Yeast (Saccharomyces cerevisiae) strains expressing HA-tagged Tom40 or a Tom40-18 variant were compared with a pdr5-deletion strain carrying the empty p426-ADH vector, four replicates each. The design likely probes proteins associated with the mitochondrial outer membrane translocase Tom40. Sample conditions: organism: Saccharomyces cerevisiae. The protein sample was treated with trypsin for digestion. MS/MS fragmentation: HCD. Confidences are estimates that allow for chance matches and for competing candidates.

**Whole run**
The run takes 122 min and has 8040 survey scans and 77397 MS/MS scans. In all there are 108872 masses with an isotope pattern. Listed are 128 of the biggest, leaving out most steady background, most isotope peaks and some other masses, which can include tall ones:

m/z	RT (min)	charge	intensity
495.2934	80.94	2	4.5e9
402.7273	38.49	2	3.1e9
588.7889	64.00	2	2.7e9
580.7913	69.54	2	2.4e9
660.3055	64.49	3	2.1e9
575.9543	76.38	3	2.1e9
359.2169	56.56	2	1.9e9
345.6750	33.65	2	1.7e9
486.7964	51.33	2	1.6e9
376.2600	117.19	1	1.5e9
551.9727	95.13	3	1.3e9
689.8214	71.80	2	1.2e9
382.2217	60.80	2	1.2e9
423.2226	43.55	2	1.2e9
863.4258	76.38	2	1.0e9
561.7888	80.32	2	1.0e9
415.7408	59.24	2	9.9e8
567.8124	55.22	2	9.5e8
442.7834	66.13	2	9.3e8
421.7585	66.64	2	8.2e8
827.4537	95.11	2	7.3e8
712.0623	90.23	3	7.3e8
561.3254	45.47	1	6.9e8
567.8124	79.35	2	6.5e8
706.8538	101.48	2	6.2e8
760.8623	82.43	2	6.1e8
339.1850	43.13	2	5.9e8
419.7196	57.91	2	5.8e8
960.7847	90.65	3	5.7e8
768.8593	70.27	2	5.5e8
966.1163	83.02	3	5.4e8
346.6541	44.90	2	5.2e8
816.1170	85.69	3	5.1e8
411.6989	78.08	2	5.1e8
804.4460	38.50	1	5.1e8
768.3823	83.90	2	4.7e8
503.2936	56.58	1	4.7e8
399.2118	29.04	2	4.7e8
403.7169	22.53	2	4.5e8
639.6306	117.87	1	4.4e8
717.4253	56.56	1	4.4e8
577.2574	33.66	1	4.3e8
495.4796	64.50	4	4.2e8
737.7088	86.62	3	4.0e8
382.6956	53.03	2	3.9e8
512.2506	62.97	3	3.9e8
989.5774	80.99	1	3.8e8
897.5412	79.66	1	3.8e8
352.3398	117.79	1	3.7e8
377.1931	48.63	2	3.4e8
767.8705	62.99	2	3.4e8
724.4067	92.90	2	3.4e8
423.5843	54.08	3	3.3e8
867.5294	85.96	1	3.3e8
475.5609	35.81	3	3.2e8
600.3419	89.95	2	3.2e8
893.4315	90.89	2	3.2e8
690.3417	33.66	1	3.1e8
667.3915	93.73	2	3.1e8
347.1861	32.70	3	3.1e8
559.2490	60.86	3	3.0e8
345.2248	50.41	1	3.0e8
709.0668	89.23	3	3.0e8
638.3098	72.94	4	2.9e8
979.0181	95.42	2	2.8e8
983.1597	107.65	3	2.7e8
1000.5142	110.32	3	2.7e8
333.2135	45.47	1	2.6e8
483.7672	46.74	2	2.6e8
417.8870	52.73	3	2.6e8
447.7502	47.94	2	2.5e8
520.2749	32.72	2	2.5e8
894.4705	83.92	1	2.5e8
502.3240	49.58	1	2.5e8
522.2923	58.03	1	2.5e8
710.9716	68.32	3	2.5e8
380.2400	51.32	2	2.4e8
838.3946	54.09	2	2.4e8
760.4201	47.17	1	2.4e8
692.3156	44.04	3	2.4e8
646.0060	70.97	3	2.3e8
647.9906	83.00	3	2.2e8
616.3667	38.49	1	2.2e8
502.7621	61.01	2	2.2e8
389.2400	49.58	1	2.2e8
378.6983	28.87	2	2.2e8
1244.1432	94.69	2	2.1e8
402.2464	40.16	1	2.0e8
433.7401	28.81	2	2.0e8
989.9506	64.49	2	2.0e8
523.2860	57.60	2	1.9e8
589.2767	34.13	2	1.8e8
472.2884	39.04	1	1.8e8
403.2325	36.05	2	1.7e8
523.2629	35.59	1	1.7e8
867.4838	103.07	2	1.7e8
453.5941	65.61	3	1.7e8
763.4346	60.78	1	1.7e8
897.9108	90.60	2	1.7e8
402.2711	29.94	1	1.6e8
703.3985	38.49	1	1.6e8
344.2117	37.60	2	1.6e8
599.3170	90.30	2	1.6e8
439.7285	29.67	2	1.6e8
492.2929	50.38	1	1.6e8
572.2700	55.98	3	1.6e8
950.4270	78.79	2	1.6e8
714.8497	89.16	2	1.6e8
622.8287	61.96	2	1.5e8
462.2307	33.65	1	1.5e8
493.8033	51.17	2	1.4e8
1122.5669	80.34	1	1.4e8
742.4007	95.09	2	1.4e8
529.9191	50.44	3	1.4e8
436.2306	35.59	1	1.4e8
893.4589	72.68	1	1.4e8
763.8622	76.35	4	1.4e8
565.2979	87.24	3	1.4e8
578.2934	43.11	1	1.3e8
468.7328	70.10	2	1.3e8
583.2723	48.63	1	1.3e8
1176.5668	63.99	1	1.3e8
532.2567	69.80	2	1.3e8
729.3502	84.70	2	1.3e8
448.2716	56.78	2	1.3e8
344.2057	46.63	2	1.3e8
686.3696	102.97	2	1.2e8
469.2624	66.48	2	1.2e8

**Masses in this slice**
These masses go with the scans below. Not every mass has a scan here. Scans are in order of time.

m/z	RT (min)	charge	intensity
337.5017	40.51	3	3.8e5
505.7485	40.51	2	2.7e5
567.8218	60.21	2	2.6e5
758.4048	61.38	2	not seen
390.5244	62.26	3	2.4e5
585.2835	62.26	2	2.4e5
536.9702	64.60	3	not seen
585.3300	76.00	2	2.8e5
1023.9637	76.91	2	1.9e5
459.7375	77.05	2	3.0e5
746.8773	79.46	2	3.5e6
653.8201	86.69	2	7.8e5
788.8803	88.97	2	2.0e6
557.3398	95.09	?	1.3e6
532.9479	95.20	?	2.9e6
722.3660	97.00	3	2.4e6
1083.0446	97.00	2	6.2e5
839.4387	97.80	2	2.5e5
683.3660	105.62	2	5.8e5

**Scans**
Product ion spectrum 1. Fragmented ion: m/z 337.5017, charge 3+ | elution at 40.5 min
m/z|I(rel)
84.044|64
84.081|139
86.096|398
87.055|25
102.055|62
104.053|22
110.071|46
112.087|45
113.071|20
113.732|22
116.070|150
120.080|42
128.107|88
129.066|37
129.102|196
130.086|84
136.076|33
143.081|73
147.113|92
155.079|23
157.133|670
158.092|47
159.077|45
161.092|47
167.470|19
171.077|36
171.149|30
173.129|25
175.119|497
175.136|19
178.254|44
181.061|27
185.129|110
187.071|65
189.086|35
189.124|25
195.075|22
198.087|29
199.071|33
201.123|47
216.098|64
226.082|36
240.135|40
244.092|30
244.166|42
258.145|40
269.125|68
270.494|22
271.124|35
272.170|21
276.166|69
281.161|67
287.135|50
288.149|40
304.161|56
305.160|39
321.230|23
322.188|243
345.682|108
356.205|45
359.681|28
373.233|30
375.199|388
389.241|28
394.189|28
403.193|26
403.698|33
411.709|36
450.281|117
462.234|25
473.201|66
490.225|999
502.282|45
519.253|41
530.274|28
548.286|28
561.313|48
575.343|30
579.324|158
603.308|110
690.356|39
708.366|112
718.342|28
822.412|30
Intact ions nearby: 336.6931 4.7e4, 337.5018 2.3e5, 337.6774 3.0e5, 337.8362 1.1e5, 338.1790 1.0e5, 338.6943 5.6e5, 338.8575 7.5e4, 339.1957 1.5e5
Candidates:
1) STNEEKFR | 99%
Peak annotations: imm. E-H2O at 84.044, imm. K-NH3 at 84.081, imm. N at 87.055, imm. E at 102.055, imm. R-NH3 at 112.087, imm. F at 120.080, y1-NH3 at 158.092, a2 at 161.092, b2-H2O at 171.077, y1 at 175.119, b2 at 189.086, y4-H2O 2+ at 281.161, y2-NH3 at 305.160, y2 at 322.188, y5-H2O 2+ at 345.682, y6-NH3 2+ at 403.193, y6 2+ at 411.709, y3 at 450.281, y7 2+ at 462.234, y4-H2O at 561.313, y4 at 579.324, y5-H2O at 690.356, y5 at 708.366, y6 at 822.412

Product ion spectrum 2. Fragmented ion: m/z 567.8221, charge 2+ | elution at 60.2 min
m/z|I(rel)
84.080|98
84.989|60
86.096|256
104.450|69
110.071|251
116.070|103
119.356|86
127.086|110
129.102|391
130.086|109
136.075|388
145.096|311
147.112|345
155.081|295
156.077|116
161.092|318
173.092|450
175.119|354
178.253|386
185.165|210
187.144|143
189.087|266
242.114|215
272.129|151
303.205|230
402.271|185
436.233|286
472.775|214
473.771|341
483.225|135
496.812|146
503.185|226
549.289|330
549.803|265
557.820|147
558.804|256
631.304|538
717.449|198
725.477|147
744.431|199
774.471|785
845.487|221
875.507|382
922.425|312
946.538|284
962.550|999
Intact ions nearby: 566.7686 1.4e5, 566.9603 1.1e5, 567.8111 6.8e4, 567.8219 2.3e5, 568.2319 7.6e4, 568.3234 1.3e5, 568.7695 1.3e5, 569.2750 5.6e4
Candidates:
1) ATSTGTTIVGVK | 99%
Peak annotations: imm. K-NH3 at 84.080, imm. L/I at 86.096, y1-H2O at 129.102, y1-NH3 at 130.086, a2 at 145.096, y1 at 147.112, b2-H2O at 155.081, TS-CO internal at 161.092, b2 at 173.092, TS internal at 189.087, b3-H2O at 242.114, y3 at 303.205, y4 at 402.271, y10-H2O 2+ at 472.775, y7 at 717.449, y8 at 774.471, y10 at 962.550

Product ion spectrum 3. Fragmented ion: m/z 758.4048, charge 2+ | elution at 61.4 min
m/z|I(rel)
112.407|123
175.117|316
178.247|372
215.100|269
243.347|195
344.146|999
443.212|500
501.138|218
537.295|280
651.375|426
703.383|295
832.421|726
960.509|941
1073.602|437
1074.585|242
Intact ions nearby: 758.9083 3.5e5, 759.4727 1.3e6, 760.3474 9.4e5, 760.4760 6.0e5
Candidates:
1) VDEVIKEAEEAKR | 99%
Peak annotations: y1 at 175.117, b2 at 215.100, b3 at 344.146, b4 at 443.212, y9 2+ at 537.295, y6 at 703.383, y7 at 832.421, y8 at 960.509, y9 at 1073.602

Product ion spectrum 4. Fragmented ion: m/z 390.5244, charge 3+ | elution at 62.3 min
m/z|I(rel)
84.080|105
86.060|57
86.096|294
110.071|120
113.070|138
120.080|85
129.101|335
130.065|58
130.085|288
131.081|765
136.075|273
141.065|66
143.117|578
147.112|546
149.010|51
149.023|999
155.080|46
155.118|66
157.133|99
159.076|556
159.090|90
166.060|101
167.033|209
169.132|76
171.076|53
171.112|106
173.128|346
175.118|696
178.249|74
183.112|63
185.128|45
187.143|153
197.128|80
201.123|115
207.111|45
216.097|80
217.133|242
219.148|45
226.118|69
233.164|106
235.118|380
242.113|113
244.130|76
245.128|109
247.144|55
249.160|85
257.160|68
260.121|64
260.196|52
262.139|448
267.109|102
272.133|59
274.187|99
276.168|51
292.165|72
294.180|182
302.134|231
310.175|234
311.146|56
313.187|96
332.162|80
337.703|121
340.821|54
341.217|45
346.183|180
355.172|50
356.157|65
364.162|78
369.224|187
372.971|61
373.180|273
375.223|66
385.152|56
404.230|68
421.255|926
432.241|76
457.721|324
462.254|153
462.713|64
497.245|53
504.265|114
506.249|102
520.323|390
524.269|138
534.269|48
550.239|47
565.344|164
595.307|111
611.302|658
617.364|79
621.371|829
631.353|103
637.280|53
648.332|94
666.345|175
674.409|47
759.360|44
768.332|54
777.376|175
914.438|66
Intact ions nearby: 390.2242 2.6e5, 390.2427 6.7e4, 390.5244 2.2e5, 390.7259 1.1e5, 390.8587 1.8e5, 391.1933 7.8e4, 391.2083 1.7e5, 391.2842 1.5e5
Candidates:
1) GTPHEWSIDK | 99%
Peak annotations: imm. K-NH3 at 84.080, imm. L/I at 86.096, imm. H at 110.071, y1-H2O at 129.101, y1-NH3 at 130.085, a2 at 131.081, b2-H2O at 141.065, y1 at 147.112, b2 at 159.076, imm. W at 159.090, y2-H2O at 244.130, y2 at 262.139, PHE internal at 364.162, y3 at 375.223, y7 2+ at 457.721, y4 at 462.254, y8-H2O 2+ at 497.245, y8 2+ at 506.249, PHEW internal at 550.239, y5 at 648.332, y6-H2O at 759.360, y6 at 777.376, y7 at 914.438

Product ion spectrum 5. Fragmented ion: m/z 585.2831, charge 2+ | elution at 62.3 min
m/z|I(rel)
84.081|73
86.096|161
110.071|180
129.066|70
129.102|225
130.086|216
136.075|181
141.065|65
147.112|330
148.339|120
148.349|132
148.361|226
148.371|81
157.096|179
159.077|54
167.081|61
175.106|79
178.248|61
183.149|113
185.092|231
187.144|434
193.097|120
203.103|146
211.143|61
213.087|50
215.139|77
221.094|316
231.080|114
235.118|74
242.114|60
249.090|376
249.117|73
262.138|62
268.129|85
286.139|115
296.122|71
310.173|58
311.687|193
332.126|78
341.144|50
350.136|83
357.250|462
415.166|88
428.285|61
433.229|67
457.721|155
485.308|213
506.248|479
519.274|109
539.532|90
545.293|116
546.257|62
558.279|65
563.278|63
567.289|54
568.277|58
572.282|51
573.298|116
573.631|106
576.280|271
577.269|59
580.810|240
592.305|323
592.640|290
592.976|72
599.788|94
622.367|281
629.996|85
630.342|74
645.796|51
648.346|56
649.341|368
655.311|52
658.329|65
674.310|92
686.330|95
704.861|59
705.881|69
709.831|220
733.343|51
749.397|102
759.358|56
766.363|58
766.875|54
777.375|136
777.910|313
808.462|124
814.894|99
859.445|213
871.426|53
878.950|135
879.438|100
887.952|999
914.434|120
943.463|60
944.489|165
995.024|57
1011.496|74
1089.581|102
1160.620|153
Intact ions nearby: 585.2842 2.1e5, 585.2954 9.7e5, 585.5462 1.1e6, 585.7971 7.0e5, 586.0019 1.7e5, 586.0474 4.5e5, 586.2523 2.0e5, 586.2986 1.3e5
Same neutral mass as scan 4, at another charge and at about the same time. Recurring here: that scan's b2, y1, y2, y6, y7, y7 2+ and y8 2+.
Candidates:
1) GTPHEWSIDK | 99%
Peak annotations: imm. K-NH3 at 84.081, imm. L/I at 86.096, imm. H at 110.071, y1-H2O at 129.102, y1-NH3 at 130.086, b2-H2O at 141.065, y1 at 147.112, b2 at 159.077, y2 at 262.138, y7 2+ at 457.721, y8 2+ at 506.248, parent-H2O 2+ at 576.280, y6-H2O at 759.358, y6 at 777.375, y7 at 914.434, y8 at 1011.496
Likely also present: M(+15.99)TTTIGYGSLHAGSHSVHGAPLK (4+, m/z 585.30): b2 at 249.090, b3 at 350.136, y3 at 357.250, y4 at 428.285, y5 at 485.308, y6 at 622.367, y8 at 808.462, y11 at 1089.581, y12 at 1160.620

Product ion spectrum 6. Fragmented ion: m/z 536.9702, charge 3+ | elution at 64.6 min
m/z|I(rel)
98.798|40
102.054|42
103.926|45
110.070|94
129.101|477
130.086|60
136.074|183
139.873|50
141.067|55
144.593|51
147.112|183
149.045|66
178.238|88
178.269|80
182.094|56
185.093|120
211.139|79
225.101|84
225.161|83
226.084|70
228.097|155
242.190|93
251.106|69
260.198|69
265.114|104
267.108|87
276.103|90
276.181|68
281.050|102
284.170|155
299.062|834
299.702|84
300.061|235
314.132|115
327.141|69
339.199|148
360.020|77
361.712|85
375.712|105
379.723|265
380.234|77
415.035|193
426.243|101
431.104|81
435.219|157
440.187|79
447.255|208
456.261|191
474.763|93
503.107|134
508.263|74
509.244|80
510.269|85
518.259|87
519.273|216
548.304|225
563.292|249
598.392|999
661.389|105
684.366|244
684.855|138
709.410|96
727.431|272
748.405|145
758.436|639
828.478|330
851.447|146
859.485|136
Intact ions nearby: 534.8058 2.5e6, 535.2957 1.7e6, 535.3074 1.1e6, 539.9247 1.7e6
Candidates:
1) LKIEHETPLLNSSK | 99%
Peak annotations: imm. E at 102.054, imm. H at 110.070, y1-H2O at 129.101, y1-NH3 at 130.086, y1 at 147.112, b2-NH3 at 225.161, b2 at 242.190, b6 2+ at 375.712, y7 2+ at 379.723, b7 2+ at 426.243, y4 at 435.219, b8 2+ at 474.763, y5 at 548.304, y10 2+ at 563.292, y6 at 661.389, y12 2+ at 684.366, y13 2+ at 748.405, y7 at 758.436, b7 at 851.447, y8 at 859.485

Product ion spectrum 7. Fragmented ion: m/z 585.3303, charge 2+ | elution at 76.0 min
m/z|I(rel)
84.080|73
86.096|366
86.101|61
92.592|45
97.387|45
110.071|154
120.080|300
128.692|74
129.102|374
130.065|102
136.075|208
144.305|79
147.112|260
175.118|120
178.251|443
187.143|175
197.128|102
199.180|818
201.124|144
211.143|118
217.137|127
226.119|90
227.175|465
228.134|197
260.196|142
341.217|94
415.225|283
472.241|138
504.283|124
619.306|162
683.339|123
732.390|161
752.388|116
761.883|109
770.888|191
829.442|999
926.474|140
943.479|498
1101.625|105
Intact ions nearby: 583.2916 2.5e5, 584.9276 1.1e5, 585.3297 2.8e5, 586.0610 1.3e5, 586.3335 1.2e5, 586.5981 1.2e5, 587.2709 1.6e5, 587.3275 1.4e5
Candidates:
1) LLNPLDTQQK | 99%
Peak annotations: imm. K-NH3 at 84.080, imm. L/I at 86.096, y1-H2O at 129.102, y1 at 147.112, a2 at 199.180, PL internal at 211.143, b2 at 227.175, LN internal at 228.134, b3 at 341.217, y7 2+ at 415.225, y8 2+ at 472.241, y4 at 504.283, y5 at 619.306, PLDTQQ internal at 683.339, y6 at 732.390, y7 at 829.442, y8-NH3 at 926.474, y8 at 943.479

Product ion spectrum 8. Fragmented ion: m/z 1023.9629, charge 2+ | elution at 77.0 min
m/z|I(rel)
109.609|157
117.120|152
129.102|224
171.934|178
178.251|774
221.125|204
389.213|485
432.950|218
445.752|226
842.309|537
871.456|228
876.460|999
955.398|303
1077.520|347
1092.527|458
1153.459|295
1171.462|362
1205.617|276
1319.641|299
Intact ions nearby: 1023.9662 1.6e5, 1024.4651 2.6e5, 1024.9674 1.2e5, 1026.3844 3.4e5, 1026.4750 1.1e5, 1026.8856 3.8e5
Candidates:
1) (+42.01)-MNTDSHNLSEPYNIGGQK | 90%
Peak annotations: y1-H2O at 129.102, y4 at 389.213, b7 at 842.309, y8 at 876.460, b8 at 955.398, y10 at 1092.527, b10-H2O at 1153.459, b10 at 1171.462, y11 at 1205.617, y12 at 1319.641

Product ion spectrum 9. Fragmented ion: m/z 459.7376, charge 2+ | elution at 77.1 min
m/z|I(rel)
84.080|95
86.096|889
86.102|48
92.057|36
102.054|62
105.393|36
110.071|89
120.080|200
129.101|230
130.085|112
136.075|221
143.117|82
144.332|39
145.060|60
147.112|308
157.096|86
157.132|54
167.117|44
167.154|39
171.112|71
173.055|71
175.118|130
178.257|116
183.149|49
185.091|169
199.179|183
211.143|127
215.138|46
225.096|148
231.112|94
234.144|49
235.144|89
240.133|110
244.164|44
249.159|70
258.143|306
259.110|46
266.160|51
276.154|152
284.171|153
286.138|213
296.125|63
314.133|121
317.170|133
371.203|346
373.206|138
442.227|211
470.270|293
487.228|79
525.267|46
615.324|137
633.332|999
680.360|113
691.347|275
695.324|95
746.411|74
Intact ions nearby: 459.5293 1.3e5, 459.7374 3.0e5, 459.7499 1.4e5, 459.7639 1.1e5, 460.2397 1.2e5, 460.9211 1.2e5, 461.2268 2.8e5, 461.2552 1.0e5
Candidates:
1) DGIYVSHK | 99%
Peak annotations: imm. K-NH3 at 84.080, imm. L/I at 86.096, imm. H at 110.071, y1-H2O at 129.101, y1-NH3 at 130.085, imm. Y at 136.075, GI-CO internal at 143.117, a2 at 145.060, y1 at 147.112, GI internal at 171.112, b2 at 173.055, SH internal at 225.096, a3 at 258.143, y2-H2O at 266.160, y2 at 284.171, b3 at 286.138, y5 2+ at 317.170, y3 at 371.203, y4 at 470.270, YVSH internal at 487.228, y5-H2O at 615.324, y5 at 633.332, y6 at 746.411

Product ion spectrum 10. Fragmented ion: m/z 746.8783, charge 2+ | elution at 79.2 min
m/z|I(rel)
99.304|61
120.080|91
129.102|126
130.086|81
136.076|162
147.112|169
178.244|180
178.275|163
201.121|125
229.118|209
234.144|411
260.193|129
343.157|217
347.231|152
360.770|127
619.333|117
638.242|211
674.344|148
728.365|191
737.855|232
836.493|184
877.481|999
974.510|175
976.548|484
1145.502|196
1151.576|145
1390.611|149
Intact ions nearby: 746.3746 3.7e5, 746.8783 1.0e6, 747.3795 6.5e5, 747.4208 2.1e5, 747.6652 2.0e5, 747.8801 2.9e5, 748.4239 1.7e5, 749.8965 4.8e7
Candidates:
1) LDNC[+71.0371]VMTSQGILK | 90%
Peak annotations: y1-H2O at 129.102, y1-NH3 at 130.086, y1 at 147.112, a2 at 201.121, b2 at 229.118, y2 at 260.193, b3 at 343.157, y8 at 877.481, y9 at 976.548

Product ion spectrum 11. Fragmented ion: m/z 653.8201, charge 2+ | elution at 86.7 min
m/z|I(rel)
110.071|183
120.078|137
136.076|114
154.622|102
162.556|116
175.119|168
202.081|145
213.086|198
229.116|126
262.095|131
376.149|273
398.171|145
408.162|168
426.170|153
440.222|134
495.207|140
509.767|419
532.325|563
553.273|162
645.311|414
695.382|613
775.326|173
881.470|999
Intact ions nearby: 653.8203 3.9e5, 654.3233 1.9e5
Candidates:
1) NSSHWYPFLR | 99%
Peak annotations: imm. H at 110.071, imm. F at 120.078, imm. Y at 136.076, y1 at 175.119, b2 at 202.081, b4-H2O at 408.162, b4 at 426.170, y7 2+ at 509.767, y4 at 532.325, y8 2+ at 553.273, parent-NH3 2+ at 645.311, y5 at 695.382, b6 at 775.326, y6 at 881.470

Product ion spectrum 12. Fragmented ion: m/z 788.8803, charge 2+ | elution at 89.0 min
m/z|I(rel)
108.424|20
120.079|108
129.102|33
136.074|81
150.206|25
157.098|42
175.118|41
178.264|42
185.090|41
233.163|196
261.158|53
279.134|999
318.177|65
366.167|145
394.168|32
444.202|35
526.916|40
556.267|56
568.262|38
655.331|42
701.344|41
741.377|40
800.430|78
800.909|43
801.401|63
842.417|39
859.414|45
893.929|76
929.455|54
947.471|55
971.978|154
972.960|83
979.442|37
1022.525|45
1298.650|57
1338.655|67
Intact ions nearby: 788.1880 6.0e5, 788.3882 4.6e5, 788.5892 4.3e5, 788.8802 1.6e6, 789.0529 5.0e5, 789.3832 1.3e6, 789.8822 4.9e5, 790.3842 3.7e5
Candidates:
1) EKDTNIVFYTSPY | 75%
2) another sequence or form | 25%
Peak annotations: imm. F at 120.079, imm. Y at 136.074, SP-CO internal at 157.098, SP internal at 185.090, y2 at 279.134, y3 at 366.167, b6 at 701.344, b7 at 800.430, b8-H2O at 929.455, b8 at 947.471, b11 at 1298.650

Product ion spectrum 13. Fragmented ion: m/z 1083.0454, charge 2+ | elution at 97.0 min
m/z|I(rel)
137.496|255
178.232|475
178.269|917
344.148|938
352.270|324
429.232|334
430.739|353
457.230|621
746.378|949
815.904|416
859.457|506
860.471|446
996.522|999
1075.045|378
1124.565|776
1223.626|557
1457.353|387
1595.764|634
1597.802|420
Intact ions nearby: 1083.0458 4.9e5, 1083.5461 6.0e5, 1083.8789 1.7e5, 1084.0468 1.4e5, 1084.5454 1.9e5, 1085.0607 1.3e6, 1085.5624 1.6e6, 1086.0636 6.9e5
Candidates:
1) IDDIIDQEVQHLSGGELQR | 90%
Peak annotations: b3 at 344.148, a4 at 429.232, b4 at 457.230, y7 at 746.378, y8 at 859.457, y9 at 996.522, y10 at 1124.565, y11 at 1223.626, y14 at 1595.764

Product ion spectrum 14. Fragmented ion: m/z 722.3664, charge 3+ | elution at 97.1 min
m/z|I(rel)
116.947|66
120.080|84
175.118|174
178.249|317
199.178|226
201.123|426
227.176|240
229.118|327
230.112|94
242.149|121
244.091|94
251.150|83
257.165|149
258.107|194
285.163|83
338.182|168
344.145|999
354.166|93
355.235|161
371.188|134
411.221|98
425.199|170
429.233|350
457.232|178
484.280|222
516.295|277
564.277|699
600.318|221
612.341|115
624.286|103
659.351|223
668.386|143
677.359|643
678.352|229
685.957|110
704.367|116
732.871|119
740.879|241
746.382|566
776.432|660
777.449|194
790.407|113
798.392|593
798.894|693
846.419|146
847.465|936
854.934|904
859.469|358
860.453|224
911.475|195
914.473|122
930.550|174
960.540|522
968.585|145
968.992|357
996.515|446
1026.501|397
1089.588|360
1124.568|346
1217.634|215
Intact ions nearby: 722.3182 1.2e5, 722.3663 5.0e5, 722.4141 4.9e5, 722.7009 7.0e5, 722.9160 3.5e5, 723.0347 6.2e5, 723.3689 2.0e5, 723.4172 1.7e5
Same neutral mass as scan 13, in a different charge state and at about the same time. Shared peaks include that scan's b3, b4, y7, y8, y9 and y10.
Candidates:
1) IDDIIDQEVQHLSGGELQR | 99%
Peak annotations: y1 at 175.118, a2 at 201.123, b2 at 229.118, QE-CO internal at 230.112, LQ internal at 242.149, DQ internal at 244.091, HL internal at 251.150, QE internal at 258.107, b3 at 344.145, a4 at 429.233, b4 at 457.232, y6 at 659.351, y13 2+ at 740.879, y7 at 746.382, y14 2+ at 798.392, y14 2+ 13C at 798.894, y15-NH3 2+ at 846.419, y15 2+ at 854.934, y8 at 859.469, y16 2+ at 911.475, y17 2+ at 968.992, y9 at 996.515, y18 2+ at 1026.501, y10 at 1124.568
Likely also present: LLQELAVIPEYR (2+, m/z 722.41): b2 at 227.176, y2 at 338.182, b3 at 355.235, b4 at 484.280, y4 at 564.277, y5 at 677.359, y6 at 776.432, y7 at 847.465, y9 at 1089.588

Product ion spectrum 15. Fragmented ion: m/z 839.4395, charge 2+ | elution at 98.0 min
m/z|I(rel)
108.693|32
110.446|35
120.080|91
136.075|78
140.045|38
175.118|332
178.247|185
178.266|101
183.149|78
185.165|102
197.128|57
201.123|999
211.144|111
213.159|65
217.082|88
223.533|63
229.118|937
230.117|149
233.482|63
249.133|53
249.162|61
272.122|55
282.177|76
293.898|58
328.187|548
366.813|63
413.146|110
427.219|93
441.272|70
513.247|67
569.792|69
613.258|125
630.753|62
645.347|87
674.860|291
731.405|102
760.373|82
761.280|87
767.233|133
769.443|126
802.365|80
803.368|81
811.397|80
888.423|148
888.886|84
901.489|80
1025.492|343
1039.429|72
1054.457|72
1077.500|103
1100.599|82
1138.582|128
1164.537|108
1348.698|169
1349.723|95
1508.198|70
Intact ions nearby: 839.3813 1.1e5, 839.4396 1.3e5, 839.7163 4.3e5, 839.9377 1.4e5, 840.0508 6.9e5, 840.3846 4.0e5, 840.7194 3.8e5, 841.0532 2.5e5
Candidates:
1) SELPILHQDWLNGR | 99%
Peak annotations: y1 at 175.118, b2 at 217.082, b4 at 427.219, y8 2+ at 513.247, y9 2+ at 569.792, y5 at 645.347, y11 2+ at 674.860, y12 2+ at 731.405, y6 at 760.373, y8 at 1025.492, y9 at 1138.582

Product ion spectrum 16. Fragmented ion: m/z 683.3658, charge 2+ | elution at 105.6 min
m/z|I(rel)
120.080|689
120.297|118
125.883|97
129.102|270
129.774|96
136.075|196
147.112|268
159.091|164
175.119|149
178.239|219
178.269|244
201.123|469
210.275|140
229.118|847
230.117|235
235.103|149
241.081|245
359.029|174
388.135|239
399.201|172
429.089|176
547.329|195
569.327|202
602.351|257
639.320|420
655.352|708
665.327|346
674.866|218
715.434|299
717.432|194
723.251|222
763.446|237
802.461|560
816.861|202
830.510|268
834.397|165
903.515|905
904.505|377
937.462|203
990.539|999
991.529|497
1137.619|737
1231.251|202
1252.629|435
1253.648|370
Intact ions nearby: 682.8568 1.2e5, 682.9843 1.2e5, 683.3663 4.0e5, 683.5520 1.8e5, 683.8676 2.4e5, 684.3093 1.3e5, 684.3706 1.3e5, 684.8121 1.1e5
Candidates:
1) IDFSTSLNDLLK | 99%
Peak annotations: imm. F at 120.080, y1-H2O at 129.102, y1 at 147.112, a2 at 201.123, b2 at 229.118, y5 at 602.351, parent-NH3 2+ at 674.866, y6 at 715.434, y7 at 802.461, y8 at 903.515, y9 at 990.539, y10 at 1137.619, y11 at 1252.629

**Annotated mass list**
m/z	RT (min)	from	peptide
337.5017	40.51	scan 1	STNEEKFR
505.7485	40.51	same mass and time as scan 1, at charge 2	STNEEKFR
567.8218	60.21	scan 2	ATSTGTTIVGVK
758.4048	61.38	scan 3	VDEVIKEAEEAKR
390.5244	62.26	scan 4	GTPHEWSIDK
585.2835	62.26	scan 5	GTPHEWSIDK
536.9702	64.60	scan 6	LKIEHETPLLNSSK
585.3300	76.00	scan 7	LLNPLDTQQK
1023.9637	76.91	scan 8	(+42.01)-MNTDSHNLSEPYNIGGQK
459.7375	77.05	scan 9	DGIYVSHK
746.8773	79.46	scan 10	LDNC[+71.0371]VMTSQGILK
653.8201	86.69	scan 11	NSSHWYPFLR
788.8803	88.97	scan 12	EKDTNIVFYTSPY (uncertain)
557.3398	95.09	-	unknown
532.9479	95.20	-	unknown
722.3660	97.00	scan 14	IDDIIDQEVQHLSGGELQR
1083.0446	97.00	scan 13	IDDIIDQEVQHLSGGELQR
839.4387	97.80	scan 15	SELPILHQDWLNGR
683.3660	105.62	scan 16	IDFSTSLNDLLK